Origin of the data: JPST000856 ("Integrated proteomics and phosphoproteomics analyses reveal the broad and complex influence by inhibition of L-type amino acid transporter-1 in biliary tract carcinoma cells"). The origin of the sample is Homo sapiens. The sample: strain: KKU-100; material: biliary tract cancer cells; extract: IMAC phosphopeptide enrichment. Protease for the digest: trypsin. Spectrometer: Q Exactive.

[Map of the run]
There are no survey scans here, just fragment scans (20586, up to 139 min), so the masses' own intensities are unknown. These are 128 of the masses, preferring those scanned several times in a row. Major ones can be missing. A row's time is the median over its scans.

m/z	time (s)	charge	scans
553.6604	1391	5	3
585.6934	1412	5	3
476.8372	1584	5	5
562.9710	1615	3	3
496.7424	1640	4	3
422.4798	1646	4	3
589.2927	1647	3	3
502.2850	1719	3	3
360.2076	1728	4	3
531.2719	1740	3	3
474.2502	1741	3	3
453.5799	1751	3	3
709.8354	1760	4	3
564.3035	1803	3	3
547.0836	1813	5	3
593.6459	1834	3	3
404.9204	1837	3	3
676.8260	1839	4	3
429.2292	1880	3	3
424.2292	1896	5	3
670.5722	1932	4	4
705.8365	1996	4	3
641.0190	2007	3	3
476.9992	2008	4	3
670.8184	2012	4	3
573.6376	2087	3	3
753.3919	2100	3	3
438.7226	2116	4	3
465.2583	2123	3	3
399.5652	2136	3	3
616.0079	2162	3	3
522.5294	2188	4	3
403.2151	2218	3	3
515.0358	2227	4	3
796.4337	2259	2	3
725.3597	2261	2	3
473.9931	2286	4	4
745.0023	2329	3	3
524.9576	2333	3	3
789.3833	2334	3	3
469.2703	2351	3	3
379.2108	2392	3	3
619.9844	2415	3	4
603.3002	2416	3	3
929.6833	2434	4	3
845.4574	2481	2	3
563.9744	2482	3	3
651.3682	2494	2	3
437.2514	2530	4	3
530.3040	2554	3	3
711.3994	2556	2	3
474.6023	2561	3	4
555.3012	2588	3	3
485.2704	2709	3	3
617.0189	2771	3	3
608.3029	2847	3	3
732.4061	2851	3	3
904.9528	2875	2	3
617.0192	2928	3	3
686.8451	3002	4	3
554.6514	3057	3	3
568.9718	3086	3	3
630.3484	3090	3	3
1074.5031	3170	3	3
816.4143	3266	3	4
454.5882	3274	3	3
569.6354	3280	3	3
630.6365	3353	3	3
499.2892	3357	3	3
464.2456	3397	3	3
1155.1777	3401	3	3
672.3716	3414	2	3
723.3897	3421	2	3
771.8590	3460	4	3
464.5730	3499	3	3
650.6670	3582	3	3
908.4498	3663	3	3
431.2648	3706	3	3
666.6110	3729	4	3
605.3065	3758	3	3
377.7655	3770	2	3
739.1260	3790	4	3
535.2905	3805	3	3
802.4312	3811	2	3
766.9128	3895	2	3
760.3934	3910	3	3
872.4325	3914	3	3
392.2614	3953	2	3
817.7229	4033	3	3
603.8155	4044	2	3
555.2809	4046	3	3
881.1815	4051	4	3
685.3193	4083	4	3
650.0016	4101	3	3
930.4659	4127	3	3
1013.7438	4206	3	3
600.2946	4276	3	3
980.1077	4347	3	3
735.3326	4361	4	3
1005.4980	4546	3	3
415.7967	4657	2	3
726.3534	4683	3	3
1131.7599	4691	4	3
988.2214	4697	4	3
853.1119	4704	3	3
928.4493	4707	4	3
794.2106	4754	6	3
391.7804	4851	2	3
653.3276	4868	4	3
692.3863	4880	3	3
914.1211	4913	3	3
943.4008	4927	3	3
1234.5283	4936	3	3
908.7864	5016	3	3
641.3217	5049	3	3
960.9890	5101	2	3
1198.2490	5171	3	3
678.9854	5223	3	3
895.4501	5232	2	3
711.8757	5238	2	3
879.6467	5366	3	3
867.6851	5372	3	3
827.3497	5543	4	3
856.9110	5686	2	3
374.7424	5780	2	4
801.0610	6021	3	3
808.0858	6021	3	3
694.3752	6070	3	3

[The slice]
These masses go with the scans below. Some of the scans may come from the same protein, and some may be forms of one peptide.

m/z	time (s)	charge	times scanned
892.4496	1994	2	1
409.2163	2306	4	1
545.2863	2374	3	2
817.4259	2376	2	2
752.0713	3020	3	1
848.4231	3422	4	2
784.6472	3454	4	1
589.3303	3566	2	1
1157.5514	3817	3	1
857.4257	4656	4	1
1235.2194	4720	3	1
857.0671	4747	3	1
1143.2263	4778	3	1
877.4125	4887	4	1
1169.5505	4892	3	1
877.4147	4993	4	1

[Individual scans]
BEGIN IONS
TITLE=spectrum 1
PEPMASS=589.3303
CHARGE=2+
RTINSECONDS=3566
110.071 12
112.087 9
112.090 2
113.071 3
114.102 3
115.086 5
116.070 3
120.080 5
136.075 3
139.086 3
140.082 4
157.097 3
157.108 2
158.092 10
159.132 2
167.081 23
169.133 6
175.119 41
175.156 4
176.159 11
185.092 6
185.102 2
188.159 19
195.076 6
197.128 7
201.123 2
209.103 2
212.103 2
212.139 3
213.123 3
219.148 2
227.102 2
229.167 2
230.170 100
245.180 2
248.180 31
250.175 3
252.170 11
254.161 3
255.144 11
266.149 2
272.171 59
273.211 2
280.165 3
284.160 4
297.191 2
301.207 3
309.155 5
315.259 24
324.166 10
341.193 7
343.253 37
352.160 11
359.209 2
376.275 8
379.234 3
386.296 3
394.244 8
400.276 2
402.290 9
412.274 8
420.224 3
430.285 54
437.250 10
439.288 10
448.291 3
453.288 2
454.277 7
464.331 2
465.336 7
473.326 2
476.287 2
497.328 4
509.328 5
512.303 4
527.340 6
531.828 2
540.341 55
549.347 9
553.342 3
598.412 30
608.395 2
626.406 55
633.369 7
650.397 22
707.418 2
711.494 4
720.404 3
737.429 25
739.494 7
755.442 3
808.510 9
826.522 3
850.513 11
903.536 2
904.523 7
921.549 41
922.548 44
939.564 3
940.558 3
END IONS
Fragment annotation:
112.09  imm. R-NH3
157.10  internal SP-CO
157.11  y(1)-H2O
158.09  y(1)-NH3
167.08  internal SP-H2O
169.13  internal PV-CO
175.12  y(1)
185.09  internal SP
197.13  internal PV
230.17  whole tag
254.16  y(2)-H2O
255.14  y(2)-NH3
266.15  internal SPV-H2O
272.17  y(2)
284.16  internal SPV
315.26  a(1)
341.19  y(3)-H3PO4
343.25  b(1)
402.29  a(2)
412.27  b(2)-H2O
430.29  b(2)
454.28  y(4)-H3PO4
509.33  b(3)-H2O
527.34  b(3)
540.34  prec-H3PO4^2
553.34  y(5)-H3PO4
598.41  a(4)
608.40  b(4)-H2O
626.41  b(4)
650.40  y(6)-H3PO4
711.49  a(5)
737.43  y(7)-H3PO4
739.49  b(5)
808.51  b(6)-H3PO4
What it could be:
1. (tmt)-LSPVIS(ph)PR, almost certain, 99%

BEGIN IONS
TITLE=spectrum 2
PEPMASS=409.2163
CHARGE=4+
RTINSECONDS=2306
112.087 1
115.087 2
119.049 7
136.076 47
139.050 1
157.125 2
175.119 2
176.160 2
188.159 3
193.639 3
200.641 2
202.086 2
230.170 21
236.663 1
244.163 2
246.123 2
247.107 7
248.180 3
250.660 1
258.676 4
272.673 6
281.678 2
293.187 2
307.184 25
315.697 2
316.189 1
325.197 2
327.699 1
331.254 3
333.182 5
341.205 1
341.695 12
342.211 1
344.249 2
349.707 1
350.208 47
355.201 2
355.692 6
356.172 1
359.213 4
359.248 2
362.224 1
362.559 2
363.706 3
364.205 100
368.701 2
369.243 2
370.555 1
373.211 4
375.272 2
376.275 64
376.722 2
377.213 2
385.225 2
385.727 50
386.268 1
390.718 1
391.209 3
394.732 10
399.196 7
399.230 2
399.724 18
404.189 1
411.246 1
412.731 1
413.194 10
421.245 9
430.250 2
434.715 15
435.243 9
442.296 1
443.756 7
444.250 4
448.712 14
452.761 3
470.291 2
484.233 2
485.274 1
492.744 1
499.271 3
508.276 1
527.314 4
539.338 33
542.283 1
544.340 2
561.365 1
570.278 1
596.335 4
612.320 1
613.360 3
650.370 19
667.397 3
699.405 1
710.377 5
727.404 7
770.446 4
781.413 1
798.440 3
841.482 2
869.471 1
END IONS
Fragment annotation:
112.09  imm. R-NH3
136.08  imm. Y
193.64  b(1)^2
230.17  whole tag
244.16  b(2)^2
272.67  b(3)^2
307.18  b(4)-H3PO4^2
356.17  b(4)^2
359.25  y(1)-NH3
364.21  b(5)-H3PO4^2
376.28  y(1)
386.27  b(1)
399.72  b(6)-H3PO4^2
404.19  b(5)-H2O^2
413.19  b(5)^2
435.24  b(7)-H3PO4^2
448.71  b(6)^2
470.29  b(2)-NH3
484.23  b(7)^2
499.27  b(8)-H3PO4^2
527.31  b(3)-NH3
539.34  y(2)
544.34  b(3)
613.36  b(4)-H3PO4
650.37  y(3)-NH3
667.40  y(3)
727.40  b(5)-H3PO4
798.44  b(6)-H3PO4
869.47  b(7)-H3PO4
What it could be:
1. (tmt)-RTGS(ph)NAAQYK(tmt), almost certain, 99%

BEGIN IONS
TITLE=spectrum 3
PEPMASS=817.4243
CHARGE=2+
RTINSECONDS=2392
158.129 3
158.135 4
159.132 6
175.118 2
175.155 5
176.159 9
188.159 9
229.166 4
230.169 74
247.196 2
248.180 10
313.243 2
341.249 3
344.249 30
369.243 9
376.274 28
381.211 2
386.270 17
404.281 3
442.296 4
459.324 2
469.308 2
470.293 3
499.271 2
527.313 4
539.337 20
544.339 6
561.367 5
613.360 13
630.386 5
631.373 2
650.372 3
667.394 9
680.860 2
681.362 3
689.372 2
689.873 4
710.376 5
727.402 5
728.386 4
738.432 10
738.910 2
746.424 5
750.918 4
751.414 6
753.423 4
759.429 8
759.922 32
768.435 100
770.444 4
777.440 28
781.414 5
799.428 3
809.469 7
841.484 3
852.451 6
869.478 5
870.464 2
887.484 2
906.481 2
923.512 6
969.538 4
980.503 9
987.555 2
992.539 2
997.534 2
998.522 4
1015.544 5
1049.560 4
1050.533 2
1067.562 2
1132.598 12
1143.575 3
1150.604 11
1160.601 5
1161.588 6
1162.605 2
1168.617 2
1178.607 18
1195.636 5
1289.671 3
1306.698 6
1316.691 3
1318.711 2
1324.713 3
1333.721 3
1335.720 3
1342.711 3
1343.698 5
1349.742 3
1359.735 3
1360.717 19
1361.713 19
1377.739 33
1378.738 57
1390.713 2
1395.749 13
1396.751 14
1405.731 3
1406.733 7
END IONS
The same neutral mass as scan 2, at another charge. Recurring here: that scan's b(1), b(3), y(1), y(2) and y(3).
Fragment annotation:
230.17  whole tag
376.27  y(1)
386.27  b(1)
459.32  a(2)
469.31  b(2)-H2O
470.29  b(2)-NH3
499.27  b(8)-H3PO4^2
527.31  b(3)-NH3
539.34  y(2)
544.34  b(3)
613.36  b(4)-H3PO4
650.37  y(3)-NH3
667.39  y(3)
727.40  b(5)-H3PO4
738.43  y(4)
768.44  prec-H3PO4^2
809.47  y(5)
869.48  b(7)-H3PO4
906.48  y(6)-NH3
923.51  y(6)
992.54  y(7)-H3PO4
997.53  b(8)-H3PO4
1049.56  y(8)-H3PO4
1150.60  y(9)-H3PO4
1160.60  b(9)-H3PO4
What it could be:
1. (tmt)-RTGS(ph)NAAQYK(tmt), almost certain, 98%

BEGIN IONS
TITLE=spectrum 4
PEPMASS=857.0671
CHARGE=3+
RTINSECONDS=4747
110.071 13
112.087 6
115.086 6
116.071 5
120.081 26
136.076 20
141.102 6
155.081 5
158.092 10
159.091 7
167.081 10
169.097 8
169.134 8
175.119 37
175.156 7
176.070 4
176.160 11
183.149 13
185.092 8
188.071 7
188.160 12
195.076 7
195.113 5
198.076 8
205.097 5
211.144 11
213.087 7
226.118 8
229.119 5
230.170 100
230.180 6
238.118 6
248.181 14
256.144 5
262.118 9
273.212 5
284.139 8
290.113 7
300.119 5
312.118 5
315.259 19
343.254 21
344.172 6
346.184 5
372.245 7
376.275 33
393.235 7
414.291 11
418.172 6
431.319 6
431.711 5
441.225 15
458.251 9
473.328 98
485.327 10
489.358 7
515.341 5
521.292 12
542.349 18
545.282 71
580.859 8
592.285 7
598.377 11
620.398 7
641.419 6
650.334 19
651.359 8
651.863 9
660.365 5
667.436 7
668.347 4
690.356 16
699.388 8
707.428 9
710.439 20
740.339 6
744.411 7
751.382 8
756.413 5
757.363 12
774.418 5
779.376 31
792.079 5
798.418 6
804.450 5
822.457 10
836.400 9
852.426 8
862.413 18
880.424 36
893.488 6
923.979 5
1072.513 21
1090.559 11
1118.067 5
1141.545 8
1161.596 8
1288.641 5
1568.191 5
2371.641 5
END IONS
Fragment annotation:
112.09  imm. R-NH3
120.08  imm. F
158.09  y(1)-NH3
159.09  imm. W
175.12  y(1)
230.17  whole tag
300.12  internal PDS
315.26  a(1)
343.25  b(1)
344.17  y(2)-NH3
414.29  b(2)
441.23  y(3)-NH3
458.25  y(3)
542.35  b(3)
545.28  y(4)
641.42  b(4)
710.44  b(5)-H3PO4
740.34  y(6)-NH3
757.36  y(6)
1072.51  y(9)
1141.55  y(10)-H3PO4
What it could be:
1. (tmt)-IAQVS(ph)PGPRDS(ph)PAFPDSPWR, almost certain, 99%

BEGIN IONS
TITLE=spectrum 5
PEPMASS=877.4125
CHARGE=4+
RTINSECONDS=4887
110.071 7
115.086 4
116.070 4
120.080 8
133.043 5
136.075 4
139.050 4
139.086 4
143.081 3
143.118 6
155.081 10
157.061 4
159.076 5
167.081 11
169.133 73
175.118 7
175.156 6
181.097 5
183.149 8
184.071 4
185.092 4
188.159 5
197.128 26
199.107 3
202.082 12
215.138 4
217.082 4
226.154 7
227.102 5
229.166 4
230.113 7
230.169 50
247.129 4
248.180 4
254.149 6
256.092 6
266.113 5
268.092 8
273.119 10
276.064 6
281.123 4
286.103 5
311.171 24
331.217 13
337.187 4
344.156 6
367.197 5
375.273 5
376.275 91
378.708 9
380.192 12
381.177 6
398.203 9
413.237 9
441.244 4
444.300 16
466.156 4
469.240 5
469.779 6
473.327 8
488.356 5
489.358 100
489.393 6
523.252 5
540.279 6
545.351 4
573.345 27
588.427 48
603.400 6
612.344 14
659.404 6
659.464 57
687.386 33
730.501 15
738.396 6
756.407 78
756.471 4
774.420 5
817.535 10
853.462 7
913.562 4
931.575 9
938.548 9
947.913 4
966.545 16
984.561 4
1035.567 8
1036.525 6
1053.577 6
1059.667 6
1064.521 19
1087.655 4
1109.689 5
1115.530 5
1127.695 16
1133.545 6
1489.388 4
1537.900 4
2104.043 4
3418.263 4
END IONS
Fragment annotation:
115.09  internal AA-CO
133.04  imm. C(cam)
143.08  internal AA
155.08  internal GP
159.08  internal SA
169.13  internal PV-CO
184.07  internal NS-H2O
197.13  internal PV
202.08  internal NS
217.08  internal DT
230.11  internal SAA
230.17  whole tag
254.15  internal GPV
273.12  internal NSA
276.06  internal C(cam)D
311.17  internal PVN
331.22  b(1)
344.16  internal NSAA
376.28  y(1)
398.20  internal PVNS
444.30  b(2)
469.24  internal PVNSA
489.36  y(2)
540.28  internal PVNSAA
545.35  a(3)
573.35  b(3)
588.43  y(3)
659.46  y(4)
687.39  b(4)
730.50  y(5)
756.41  b(5)-H3PO4
817.54  y(6)
853.46  b(6)-H3PO4
913.56  y(7)-H2O
931.58  y(7)
966.55  b(7)-H3PO4
1036.53  a(7)
1053.58  b(8)-H3PO4
1064.52  b(7)
1109.69  y(9)-H2O
1127.70  y(9)
1133.55  b(8)-H2O
What it could be:
1. (tmt)-TLENS(ph)PISS(ph)C(cam)DTSDTEGPVPVNSAAVLK(tmt), less likely, 30%
2. (tmt)-TLENS(ph)PISSC(cam)DTS(ph)DTEGPVPVNSAAVLK(tmt), less likely, 25%
3. (tmt)-TLENS(ph)PISSC(cam)DT(ph)SDTEGPVPVNSAAVLK(tmt), less likely, 20%
4. (tmt)-TLENS(ph)PISSC(cam)DTSDT(ph)EGPVPVNSAAVLK(tmt), less likely, 15%

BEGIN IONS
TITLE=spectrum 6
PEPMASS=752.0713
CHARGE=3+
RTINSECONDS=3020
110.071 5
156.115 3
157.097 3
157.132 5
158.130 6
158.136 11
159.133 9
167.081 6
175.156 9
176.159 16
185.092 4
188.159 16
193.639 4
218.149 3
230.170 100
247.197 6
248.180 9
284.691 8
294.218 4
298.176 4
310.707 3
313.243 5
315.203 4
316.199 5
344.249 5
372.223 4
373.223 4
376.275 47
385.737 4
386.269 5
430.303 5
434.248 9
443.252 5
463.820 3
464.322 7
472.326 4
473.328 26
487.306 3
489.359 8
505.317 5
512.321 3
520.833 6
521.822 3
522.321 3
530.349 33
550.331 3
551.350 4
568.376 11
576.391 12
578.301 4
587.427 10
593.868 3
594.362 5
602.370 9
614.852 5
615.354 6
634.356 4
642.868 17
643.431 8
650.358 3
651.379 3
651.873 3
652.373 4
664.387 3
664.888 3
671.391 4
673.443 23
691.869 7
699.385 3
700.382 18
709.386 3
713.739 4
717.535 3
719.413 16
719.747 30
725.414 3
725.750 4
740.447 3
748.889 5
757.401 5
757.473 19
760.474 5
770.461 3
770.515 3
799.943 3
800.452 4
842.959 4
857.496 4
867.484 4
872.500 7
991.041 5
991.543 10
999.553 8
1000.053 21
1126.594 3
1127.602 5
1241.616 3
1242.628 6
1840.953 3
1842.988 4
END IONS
Fragment annotation:
230.17  whole tag
294.22  b(1)^2
376.28  y(1)
473.33  y(2)
520.83  b(5)-H3PO4^2
530.35  y(3)
587.43  b(1)
642.87  b(7)-H3PO4^2
643.43  y(4)
700.38  b(8)-H3PO4^2
719.41  prec-H3PO4^3
719.75  prec-H3PO4^3 isotope
740.45  y(5)-NH3
757.40  b(9)-H3PO4^2
757.47  y(5)
872.50  y(6)
1127.60  prec^2
What it could be:
1. (tmt)-K(tmt)LS(ph)RDEDDNLGPK(tmt), almost certain, 99%

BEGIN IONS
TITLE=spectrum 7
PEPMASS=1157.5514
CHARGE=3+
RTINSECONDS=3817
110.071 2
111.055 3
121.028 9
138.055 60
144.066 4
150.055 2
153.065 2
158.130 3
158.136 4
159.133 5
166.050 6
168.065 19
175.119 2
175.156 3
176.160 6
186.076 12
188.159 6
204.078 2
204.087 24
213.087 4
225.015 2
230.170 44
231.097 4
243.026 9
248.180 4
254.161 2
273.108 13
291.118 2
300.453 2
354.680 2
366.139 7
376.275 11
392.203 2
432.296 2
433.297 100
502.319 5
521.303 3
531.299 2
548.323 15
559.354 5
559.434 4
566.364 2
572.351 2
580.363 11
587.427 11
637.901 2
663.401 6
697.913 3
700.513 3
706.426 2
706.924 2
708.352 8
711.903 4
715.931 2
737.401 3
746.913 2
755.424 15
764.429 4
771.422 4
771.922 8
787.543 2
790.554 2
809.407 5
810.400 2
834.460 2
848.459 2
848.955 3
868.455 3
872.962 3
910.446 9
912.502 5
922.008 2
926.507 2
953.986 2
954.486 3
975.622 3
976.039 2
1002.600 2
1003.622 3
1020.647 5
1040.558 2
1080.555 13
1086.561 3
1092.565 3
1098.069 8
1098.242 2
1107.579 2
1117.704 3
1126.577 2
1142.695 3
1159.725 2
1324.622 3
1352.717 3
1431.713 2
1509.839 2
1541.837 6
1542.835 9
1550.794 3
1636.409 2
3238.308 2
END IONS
Fragment annotation:
230.17  whole tag
354.68  y(4)^2
376.28  y(1)
433.30  y(2)
531.30  y(3)-NH3
548.32  y(3)
559.43  a(1)
580.36  b(6)^2
587.43  b(1)
663.40  b(8)-H2O^2
700.51  b(2)
708.35  y(4)
764.43  b(10)-H2O^2
787.54  b(3)
975.62  a(5)
1003.62  b(5)
1142.70  b(6)-NH3
1159.73  b(6)
What it could be:
1. (tmt)-K(tmt)LSSERPSSDGEGVVENGIT(ph)T(ph)C(cam)N(deam)GK(tmt) via the M+1 peak, more likely than not, 75%

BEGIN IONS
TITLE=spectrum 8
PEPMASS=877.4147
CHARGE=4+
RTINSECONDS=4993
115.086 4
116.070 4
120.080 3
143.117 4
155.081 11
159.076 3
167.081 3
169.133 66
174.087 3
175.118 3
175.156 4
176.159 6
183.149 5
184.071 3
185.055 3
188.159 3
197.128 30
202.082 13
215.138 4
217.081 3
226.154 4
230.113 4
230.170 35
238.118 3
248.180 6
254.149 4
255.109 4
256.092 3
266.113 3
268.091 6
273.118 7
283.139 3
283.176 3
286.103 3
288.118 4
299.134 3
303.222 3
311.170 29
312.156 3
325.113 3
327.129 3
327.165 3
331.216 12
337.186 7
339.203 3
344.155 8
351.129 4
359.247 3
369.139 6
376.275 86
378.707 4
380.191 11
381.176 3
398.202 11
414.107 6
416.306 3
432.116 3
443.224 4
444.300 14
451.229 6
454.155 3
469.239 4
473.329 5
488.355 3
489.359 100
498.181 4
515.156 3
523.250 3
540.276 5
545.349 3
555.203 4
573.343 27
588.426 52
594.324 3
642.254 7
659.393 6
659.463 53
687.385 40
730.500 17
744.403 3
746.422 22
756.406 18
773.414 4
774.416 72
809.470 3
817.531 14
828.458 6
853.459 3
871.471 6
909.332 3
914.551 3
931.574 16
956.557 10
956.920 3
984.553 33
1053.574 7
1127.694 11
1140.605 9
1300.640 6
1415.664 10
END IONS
Fragment annotation:
155.08  internal GP
159.08  internal SA
169.13  internal PV-CO
174.09  internal NS-CO
184.07  internal NS-H2O
197.13  internal PV
202.08  internal NS
217.08  internal DT
230.11  internal SAA
230.17  whole tag
254.15  internal GPV
255.11  internal NSA-H2O
273.12  internal NSA
288.12  internal TEG
299.13  internal NSP
303.22  a(1)
311.17  internal PVN
331.22  b(1)
344.16  internal NSAA
359.25  y(1)-NH3
376.28  y(1)
398.20  internal PVNS
416.31  a(2)
444.30  b(2)
469.24  internal PVNSA
489.36  y(2)
540.28  internal PVNSAA
545.35  a(3)
573.34  b(3)
588.43  y(3)
594.32  internal PVPVNS
659.39  a(4)
659.46  y(4)
687.39  b(4)
730.50  y(5)
746.42  a(5)
756.41  b(5)-H2O
774.42  b(5)
817.53  y(6)
853.46  b(6)-H2O
871.47  b(6)
914.55  y(7)-NH3
931.57  y(7)
956.56  a(7)
984.55  b(7)
1053.57  b(8)-H3PO4
1127.69  y(9)
1140.61  b(9)-H3PO4
1300.64  b(10)-H3PO4
1415.66  b(11)-H3PO4
What it could be:
1. (tmt)-TLENSPIS(ph)SC(cam)DTS(ph)DTEGPVPVNSAAVLK(tmt), less likely, 30%
2. (tmt)-TLENSPIS(ph)SC(cam)DTSDT(ph)EGPVPVNSAAVLK(tmt), less likely, 20%
3. (tmt)-TLENSPIS(ph)SC(cam)DT(ph)SDTEGPVPVNSAAVLK(tmt), less likely, 20%
4. (tmt)-TLENSPISS(ph)C(cam)DTS(ph)DTEGPVPVNSAAVLK(tmt), less likely, 10%

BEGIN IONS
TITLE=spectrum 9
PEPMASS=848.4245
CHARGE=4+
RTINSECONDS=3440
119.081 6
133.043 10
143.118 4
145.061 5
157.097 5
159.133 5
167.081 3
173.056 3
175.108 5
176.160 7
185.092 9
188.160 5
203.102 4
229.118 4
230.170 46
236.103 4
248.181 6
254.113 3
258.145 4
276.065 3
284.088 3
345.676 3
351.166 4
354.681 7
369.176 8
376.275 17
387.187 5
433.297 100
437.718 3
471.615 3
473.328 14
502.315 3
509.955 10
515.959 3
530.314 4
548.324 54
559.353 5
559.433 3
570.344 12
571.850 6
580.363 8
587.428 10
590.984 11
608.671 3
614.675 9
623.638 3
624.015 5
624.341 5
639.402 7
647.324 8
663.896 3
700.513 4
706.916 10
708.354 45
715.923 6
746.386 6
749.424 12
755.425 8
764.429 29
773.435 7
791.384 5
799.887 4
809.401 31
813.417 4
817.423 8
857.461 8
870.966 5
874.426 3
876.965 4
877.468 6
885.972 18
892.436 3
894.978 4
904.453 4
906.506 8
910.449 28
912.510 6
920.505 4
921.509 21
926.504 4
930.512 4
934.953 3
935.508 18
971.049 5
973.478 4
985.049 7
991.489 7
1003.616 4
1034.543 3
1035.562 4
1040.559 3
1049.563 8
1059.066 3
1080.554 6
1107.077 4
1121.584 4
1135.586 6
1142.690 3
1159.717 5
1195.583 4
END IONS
Fragment annotation:
133.04  imm. C(cam)
145.06  internal DG-CO
157.10  internal GV
167.08  internal PS-H2O
173.06  internal DG
185.09  internal PS
229.12  internal VE
230.17  whole tag
276.07  internal C(cam)N(deam)
354.68  y(4)^2
376.28  y(1)
433.30  y(2)
502.32  b(5)^2
515.96  b(10)^3
530.31  y(3)-H2O
548.32  y(3)
559.43  a(1)
571.85  b(6)-NH3^2
580.36  b(6)^2
587.43  b(1)
663.90  b(8)-NH3^2
700.51  b(2)
706.92  b(9)-H2O^2
708.35  y(4)
715.92  b(9)^2
764.43  b(10)-H2O^2
773.44  b(10)^2
791.38  y(5)-H2O
809.40  y(5)
857.46  b(12)-H2O^2
885.97  b(13)-H2O^2
892.44  y(6)-H3PO4
894.98  b(13)^2
935.51  b(14)-H2O^2
985.05  b(15)-H2O^2
1003.62  b(5)
1049.56  b(16)-H2O^2
1107.08  b(17)-NH3^2
1135.59  b(18)-NH3^2
1142.69  b(6)-NH3
1159.72  b(6)
What it could be:
1. (tmt)-K(tmt)LSSERPSSDGEGVVENGIT(ph)TC(cam)N(deam)GK(tmt) via the M+1 peak, more likely than not, 80%

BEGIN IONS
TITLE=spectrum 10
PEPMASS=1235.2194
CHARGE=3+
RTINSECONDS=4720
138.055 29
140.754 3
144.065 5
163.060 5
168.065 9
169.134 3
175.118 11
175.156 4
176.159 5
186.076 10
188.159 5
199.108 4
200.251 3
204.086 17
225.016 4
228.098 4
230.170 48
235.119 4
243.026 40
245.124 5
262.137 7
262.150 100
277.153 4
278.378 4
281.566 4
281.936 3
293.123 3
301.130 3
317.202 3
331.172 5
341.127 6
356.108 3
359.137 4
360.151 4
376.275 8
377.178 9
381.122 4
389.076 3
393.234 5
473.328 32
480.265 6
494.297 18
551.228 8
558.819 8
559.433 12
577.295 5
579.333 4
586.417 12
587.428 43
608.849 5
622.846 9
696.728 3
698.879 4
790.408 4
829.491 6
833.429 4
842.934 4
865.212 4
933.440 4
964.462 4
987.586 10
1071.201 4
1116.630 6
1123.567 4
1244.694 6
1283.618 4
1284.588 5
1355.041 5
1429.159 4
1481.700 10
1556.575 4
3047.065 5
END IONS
Fragment annotation:
175.12  y(1)
199.11  internal PT
230.17  whole tag
245.12  y(2)-NH3
262.15  y(2)
277.15  internal YL
341.13  internal PTC(cam)-H2O
359.14  internal PTC(cam)
360.15  y(3)-NH3
377.18  y(3)
381.12  internal C(cam)GY
494.30  b(5)^2
558.82  b(6)^2
559.43  a(1)
577.30  y(5)
587.43  b(1)
622.85  b(7)^2
790.41  y(7)
987.59  b(5)
1116.63  b(6)
1123.57  y(10)
1244.69  b(7)
1481.70  y(13)
What it could be:
1. (tmt)-K(tmt)PSTDEQT(ph)S(ph)SAEEDVPTC(cam)GYLNVLSN(deam)SR, highly likely, 85%

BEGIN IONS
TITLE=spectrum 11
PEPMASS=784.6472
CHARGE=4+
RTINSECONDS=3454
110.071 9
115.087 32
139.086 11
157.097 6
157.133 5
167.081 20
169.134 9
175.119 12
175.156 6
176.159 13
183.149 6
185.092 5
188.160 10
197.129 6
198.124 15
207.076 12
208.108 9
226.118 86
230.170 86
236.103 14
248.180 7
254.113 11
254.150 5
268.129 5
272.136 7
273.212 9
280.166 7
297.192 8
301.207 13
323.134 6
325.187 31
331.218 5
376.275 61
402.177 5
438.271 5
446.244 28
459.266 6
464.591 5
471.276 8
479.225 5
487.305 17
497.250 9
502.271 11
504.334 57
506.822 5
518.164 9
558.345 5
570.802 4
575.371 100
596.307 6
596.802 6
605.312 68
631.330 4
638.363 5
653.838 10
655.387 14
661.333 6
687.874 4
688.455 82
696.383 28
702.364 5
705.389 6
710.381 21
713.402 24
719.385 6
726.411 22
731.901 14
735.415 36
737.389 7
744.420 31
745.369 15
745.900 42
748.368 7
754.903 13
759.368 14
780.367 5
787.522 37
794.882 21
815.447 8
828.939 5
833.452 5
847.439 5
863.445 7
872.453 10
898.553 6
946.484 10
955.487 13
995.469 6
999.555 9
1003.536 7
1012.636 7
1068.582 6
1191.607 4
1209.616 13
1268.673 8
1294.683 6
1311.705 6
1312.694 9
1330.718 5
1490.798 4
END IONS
Fragment annotation:
110.07  imm. H
157.10  internal PS-CO
167.08  internal PS-H2O
185.09  internal PS
198.12  internal PQ-CO
226.12  internal PQ
230.17  whole tag
325.19  internal PQV
331.22  b(1)
376.28  y(1)
438.27  internal PQVL
446.24  b(2)
487.31  y(2)-NH3
502.27  b(7)^2
504.33  y(2)
506.82  y(7)^2
558.35  y(3)-NH3
570.80  b(8)^2
575.37  y(3)
605.31  b(9)-H3PO4^2
653.84  b(10)-H3PO4^2
661.33  b(4)
688.46  y(4)
710.38  b(11)-H3PO4^2
745.90  b(12)-H3PO4^2
748.37  b(5)
759.37  b(11)^2
787.52  y(5)
794.88  b(12)^2
847.44  b(6)
898.55  y(6)-NH3
1003.54  b(7)
1012.64  y(7)
1209.62  b(9)-H3PO4
1490.80  b(12)-H3PO4
What it could be:
1. (tmt)-TDSQSVRHS(ph)PIAPSS(ph)PSPQVLAQK(tmt), about even, 55%
2. (tmt)-TDSQSVRHS(ph)PIAPSSPS(ph)PQVLAQK(tmt), less likely, 25%
3. (tmt)-TDSQSVRHS(ph)PIAPS(ph)SPSPQVLAQK(tmt), less likely, 15%

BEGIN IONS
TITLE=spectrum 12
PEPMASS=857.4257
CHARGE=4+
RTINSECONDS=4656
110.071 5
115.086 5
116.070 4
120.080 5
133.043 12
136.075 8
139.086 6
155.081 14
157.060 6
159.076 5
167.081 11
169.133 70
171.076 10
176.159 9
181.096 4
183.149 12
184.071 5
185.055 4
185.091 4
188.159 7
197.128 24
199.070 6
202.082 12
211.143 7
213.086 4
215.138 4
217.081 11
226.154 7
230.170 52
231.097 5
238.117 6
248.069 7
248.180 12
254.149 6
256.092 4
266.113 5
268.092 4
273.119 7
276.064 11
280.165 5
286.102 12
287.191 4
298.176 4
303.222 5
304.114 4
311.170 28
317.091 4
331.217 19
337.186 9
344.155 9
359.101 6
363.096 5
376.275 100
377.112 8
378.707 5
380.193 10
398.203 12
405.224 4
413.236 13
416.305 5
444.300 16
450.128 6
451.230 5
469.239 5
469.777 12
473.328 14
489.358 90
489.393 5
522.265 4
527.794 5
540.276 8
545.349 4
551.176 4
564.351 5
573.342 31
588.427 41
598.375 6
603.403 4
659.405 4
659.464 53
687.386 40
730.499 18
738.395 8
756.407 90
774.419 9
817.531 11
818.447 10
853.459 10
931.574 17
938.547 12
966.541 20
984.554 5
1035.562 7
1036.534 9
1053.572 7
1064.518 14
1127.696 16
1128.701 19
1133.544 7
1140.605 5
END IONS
Fragment annotation:
133.04  imm. C(cam)
155.08  internal GP
159.08  internal SA
169.13  internal PV-CO
183.15  internal PI-CO
184.07  internal NS-H2O
197.13  internal PV
199.07  internal DT-H2O
202.08  internal NS
211.14  internal PI
213.09  internal TE-H2O
217.08  internal DT
230.17  whole tag
231.10  internal TE
248.07  internal SC(cam)
254.15  internal GPV
273.12  internal NSA
276.06  internal C(cam)D
280.17  internal PIS-H2O
286.10  internal DTS-H2O
298.18  internal PIS
303.22  a(1)
304.11  internal DTS
311.17  internal PVN
331.22  b(1)
344.16  internal NSAA
359.10  internal C(cam)DT-H2O
363.10  internal SC(cam)D
376.28  y(1)
377.11  internal C(cam)DT
398.20  internal PVNS
416.31  a(2)
444.30  b(2)
450.13  internal SSC(cam)D
469.24  internal PVNSA
489.36  y(2)
540.28  internal PVNSAA
545.35  a(3)
564.35  y(9)^2
573.34  b(3)
588.43  y(3)
659.46  y(4)
687.39  b(4)
730.50  y(5)
756.41  b(5)-H3PO4
817.53  y(6)
853.46  b(6)-H3PO4
931.57  y(7)
966.54  b(7)-H3PO4
1053.57  b(8)-H3PO4
1064.52  b(7)
1127.70  y(9)
1128.70  y(9) isotope
1133.54  b(8)-H2O
1140.61  b(9)-H3PO4
What it could be:
1. (tmt)-TLENS(ph)PISSC(cam)DTSDTEGPVPVNSAAVLK(tmt), highly likely, 95%

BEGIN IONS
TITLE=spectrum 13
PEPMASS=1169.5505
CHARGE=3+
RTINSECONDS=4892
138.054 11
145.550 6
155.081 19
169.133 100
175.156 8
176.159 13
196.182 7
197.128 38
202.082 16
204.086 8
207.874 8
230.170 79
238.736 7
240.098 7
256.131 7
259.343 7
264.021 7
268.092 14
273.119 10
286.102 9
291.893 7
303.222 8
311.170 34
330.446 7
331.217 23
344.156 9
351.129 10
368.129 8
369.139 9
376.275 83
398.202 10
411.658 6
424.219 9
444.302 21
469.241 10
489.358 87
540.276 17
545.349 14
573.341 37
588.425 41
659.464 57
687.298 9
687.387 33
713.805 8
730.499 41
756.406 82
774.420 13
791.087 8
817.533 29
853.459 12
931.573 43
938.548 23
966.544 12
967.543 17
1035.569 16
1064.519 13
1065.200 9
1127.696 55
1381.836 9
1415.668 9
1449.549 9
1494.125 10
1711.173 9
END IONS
Fragment annotation:
155.08  internal GP
169.13  internal PV-CO
197.13  internal PV
202.08  internal NS
230.17  whole tag
273.12  internal NSA
303.22  a(1)
311.17  internal PVN
331.22  b(1)
344.16  internal NSAA
376.28  y(1)
398.20  internal PVNS
444.30  b(2)
469.24  internal PVNSA
489.36  y(2)
540.28  internal PVNSAA
545.35  a(3)
573.34  b(3)
588.43  y(3)
659.46  y(4)
687.39  b(4)
730.50  y(5)
756.41  b(5)-H3PO4
817.53  y(6)
853.46  b(6)-H3PO4
931.57  y(7)
966.54  b(7)-H3PO4
1064.52  b(7)
1127.70  y(9)
1415.67  b(11)-H3PO4
What it could be:
1. (tmt)-TLENS(ph)PISSC(cam)DTS(ph)DTEGPVPVNSAAVLK(tmt), less likely, 30%
2. (tmt)-TLENS(ph)PISSC(cam)DTSDT(ph)EGPVPVNSAAVLK(tmt), less likely, 20%
3. (tmt)-TLENS(ph)PISSC(cam)DT(ph)SDTEGPVPVNSAAVLK(tmt), less likely, 20%
4. (tmt)-TLENS(ph)PISS(ph)C(cam)DTSDTEGPVPVNSAAVLK(tmt), less likely, 10%

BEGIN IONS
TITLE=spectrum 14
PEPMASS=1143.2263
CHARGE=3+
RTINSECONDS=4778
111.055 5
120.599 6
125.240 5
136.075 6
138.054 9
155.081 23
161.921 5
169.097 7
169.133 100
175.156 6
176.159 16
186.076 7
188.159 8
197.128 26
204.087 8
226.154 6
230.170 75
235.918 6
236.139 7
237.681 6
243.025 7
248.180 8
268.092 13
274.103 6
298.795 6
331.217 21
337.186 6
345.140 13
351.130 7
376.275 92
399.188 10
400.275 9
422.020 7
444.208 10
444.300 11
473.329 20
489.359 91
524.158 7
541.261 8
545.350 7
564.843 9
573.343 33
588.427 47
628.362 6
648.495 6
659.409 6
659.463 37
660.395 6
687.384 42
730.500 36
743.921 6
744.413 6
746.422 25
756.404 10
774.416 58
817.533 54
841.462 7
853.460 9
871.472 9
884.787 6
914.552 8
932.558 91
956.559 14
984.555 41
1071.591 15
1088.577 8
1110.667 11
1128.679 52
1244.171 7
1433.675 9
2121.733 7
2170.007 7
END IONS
Compared with scan 12, this peptide measures about 0.98 Da heavier. Shared peaks include scan 12's b(3), b(4), y(1), y(2), y(3), y(4), y(5) and y(6). Shifted by that mass, divided by the ion's charge: scan 12's y(7) to 932.56, y(9) to 1128.68, y(9)^2 to 564.84.
Fragment annotation:
155.08  internal GP
169.13  internal PV-CO
197.13  internal PV
230.17  whole tag
274.10  internal N(deam)SA
331.22  b(1)
345.14  internal N(deam)SAA
376.28  y(1)
399.19  internal PVN(deam)S
444.21  internal LENS
444.30  b(2)
489.36  y(2)
541.26  internal PVN(deam)SAA
545.35  a(3)
564.84  y(9)^2
573.34  b(3)
588.43  y(3)
659.46  y(4)
687.38  b(4)
730.50  y(5)
746.42  a(5)
756.40  b(5)-H2O
774.42  b(5)
817.53  y(6)
853.46  b(6)-H2O
871.47  b(6)
914.55  y(7)-H2O
932.56  y(7)
956.56  a(7)
984.56  b(7)
1071.59  b(8)
1110.67  y(9)-H2O
1128.68  y(9)
1433.68  b(11)
What it could be:
1. (tmt)-TLENSPISSC(cam)DT(ph)SDTEGPVPVN(deam)SAAVLK(tmt), highly likely, 90%

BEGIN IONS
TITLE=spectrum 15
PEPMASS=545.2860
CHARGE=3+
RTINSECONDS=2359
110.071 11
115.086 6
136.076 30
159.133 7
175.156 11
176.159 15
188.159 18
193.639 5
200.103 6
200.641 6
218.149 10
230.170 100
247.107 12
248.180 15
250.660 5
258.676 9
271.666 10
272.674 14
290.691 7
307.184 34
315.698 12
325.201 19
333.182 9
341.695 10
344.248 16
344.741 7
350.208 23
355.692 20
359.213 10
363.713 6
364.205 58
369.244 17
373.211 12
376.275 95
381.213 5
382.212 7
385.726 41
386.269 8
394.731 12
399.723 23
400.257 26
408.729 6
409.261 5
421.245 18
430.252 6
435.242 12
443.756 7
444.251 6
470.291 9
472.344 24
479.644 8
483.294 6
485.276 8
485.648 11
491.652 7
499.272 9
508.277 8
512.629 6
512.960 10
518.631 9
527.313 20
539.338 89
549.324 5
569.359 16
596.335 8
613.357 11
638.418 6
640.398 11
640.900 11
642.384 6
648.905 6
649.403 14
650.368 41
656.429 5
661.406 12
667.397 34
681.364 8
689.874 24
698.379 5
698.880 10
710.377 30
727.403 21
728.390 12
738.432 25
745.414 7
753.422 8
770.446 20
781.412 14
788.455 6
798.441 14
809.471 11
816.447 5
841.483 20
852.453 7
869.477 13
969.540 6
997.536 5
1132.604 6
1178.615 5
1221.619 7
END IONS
Same neutral mass as scan 2, at another charge. Shared peaks include scan 2's b(1), b(1)^2, b(3)^2, y(1), y(2) and y(3).
Fragment annotation:
136.08  imm. Y
193.64  b(1)^2
230.17  whole tag
272.67  b(3)^2
307.18  b(4)-H3PO4^2
364.21  b(5)-H3PO4^2
376.28  y(1)
386.27  b(1)
399.72  b(6)-H3PO4^2
435.24  b(7)-H3PO4^2
470.29  b(2)-NH3
499.27  b(8)-H3PO4^2
512.63  prec-H3PO4^3
512.96  prec-H3PO4^3 isotope
527.31  b(3)-NH3
539.34  y(2)
613.36  b(4)-H3PO4
650.37  y(3)-NH3
667.40  y(3)
727.40  b(5)-H3PO4
738.43  y(4)
798.44  b(6)-H3PO4
809.47  y(5)
869.48  b(7)-H3PO4
997.54  b(8)-H3PO4
What it could be:
1. (tmt)-RTGS(ph)NAAQYK(tmt), almost certain, 99%

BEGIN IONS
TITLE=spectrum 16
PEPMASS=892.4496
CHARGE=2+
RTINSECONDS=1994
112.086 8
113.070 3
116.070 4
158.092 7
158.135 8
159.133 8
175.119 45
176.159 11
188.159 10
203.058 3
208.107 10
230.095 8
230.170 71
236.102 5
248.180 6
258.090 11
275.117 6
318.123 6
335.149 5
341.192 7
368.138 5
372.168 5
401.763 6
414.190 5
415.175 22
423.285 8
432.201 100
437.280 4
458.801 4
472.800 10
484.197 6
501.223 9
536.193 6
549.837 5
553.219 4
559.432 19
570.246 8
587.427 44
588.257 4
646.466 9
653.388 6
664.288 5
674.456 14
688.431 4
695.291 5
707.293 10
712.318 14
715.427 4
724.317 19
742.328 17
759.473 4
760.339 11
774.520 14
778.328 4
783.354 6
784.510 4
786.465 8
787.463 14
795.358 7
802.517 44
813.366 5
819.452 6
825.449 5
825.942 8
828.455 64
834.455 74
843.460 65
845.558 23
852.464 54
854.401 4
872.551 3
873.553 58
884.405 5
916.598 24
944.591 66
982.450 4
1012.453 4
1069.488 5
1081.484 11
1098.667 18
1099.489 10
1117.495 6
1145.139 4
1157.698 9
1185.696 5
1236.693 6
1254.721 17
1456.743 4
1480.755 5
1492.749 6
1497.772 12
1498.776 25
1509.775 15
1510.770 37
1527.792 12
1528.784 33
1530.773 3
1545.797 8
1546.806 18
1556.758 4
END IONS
Fragment annotation:
112.09  imm. R-NH3
158.09  y(1)-NH3
175.12  y(1)
230.10  internal PC(cam)-CO
230.17  whole tag
258.09  internal PC(cam)
318.12  y(2)-NH3
335.15  y(2)
414.19  y(3)-H2O
415.18  y(3)-NH3
432.20  y(3)
501.22  y(4)-H3PO4
549.84  b(7)^2
559.43  a(1)
587.43  b(1)
588.26  y(5)-H3PO4
646.47  a(2)
674.46  b(2)
742.33  y(7)-H3PO4
774.52  a(3)
784.51  b(3)-H2O
802.52  b(3)
813.37  y(8)-H3PO4
843.46  prec-H3PO4^2
845.56  a(4)
873.55  b(4)
884.41  y(9)-H3PO4
916.60  a(5)
944.59  b(5)
1012.45  y(10)-H3PO4
1098.67  b(7)
1099.49  y(11)-H3PO4
1157.70  a(8)
1185.70  b(8)
1254.72  b(9)-H3PO4
What it could be:
1. (tmt)-K(tmt)SQAAPGSS(ph)PC(cam)R, almost certain, 99%

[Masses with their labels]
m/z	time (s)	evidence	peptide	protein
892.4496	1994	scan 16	(tmt)-K(tmt)SQAAPGSS(ph)PC(cam)R	AFAP1
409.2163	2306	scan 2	(tmt)-RTGS(ph)NAAQYK(tmt)	AFAP1
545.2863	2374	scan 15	(tmt)-RTGS(ph)NAAQYK(tmt)	AFAP1
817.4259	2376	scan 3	(tmt)-RTGS(ph)NAAQYK(tmt)	AFAP1
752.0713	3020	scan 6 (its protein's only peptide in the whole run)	(tmt)-K(tmt)LS(ph)RDEDDNLGPK(tmt)	FRS2 (rests on one peptide)
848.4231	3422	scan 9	(tmt)-K(tmt)LSSERPSSDGEGVVENGIT(ph)TC(cam)N(deam)GK(tmt) via the M+1 peak (uncertain)	AFAP1, if the peptide is right
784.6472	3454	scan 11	(tmt)-TDSQSVRHS(ph)PIAPSS(ph)PSPQVLAQK(tmt) (site uncertain)	INCENP
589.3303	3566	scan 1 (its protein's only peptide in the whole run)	(tmt)-LSPVIS(ph)PR	PDE4D (or a close relative) (rests on one peptide)
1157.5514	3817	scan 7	(tmt)-K(tmt)LSSERPSSDGEGVVENGIT(ph)T(ph)C(cam)N(deam)GK(tmt) via the M+1 peak (uncertain)	AFAP1, if the peptide is right
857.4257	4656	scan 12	(tmt)-TLENS(ph)PISSC(cam)DTSDTEGPVPVNSAAVLK(tmt)	AFAP1
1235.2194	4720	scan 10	(tmt)-K(tmt)PSTDEQT(ph)S(ph)SAEEDVPTC(cam)GYLNVLSN(deam)SR	AFAP1
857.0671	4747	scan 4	(tmt)-IAQVS(ph)PGPRDS(ph)PAFPDSPWR	INCENP
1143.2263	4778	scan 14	(tmt)-TLENSPISSC(cam)DT(ph)SDTEGPVPVN(deam)SAAVLK(tmt)	AFAP1
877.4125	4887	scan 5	(tmt)-TLENS(ph)PISS(ph)C(cam)DTSDTEGPVPVNSAAVLK(tmt) (site uncertain)	AFAP1
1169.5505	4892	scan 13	(tmt)-TLENS(ph)PISSC(cam)DTS(ph)DTEGPVPVNSAAVLK(tmt) (site uncertain)	AFAP1
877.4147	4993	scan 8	(tmt)-TLENSPIS(ph)SC(cam)DTS(ph)DTEGPVPVNSAAVLK(tmt) (only a guess)	AFAP1, if the peptide is right

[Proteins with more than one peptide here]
- Scans 2, 3, 5, 10, 12, 13, 14, 15 and 16: 4 peptides of Actin filament-associated protein 1 (AFAP1, Q8N556). These scans cover residues 334-361, 545-554 and 675-714 of its 730 residues. Scans 7, 8 and 9 may belong here too.
- Scans 4 and 11: 2 peptides of Inner centromere protein (INCENP, Q9NQS7). These scans cover residues 259-278 and 298-321 of its 918 residues.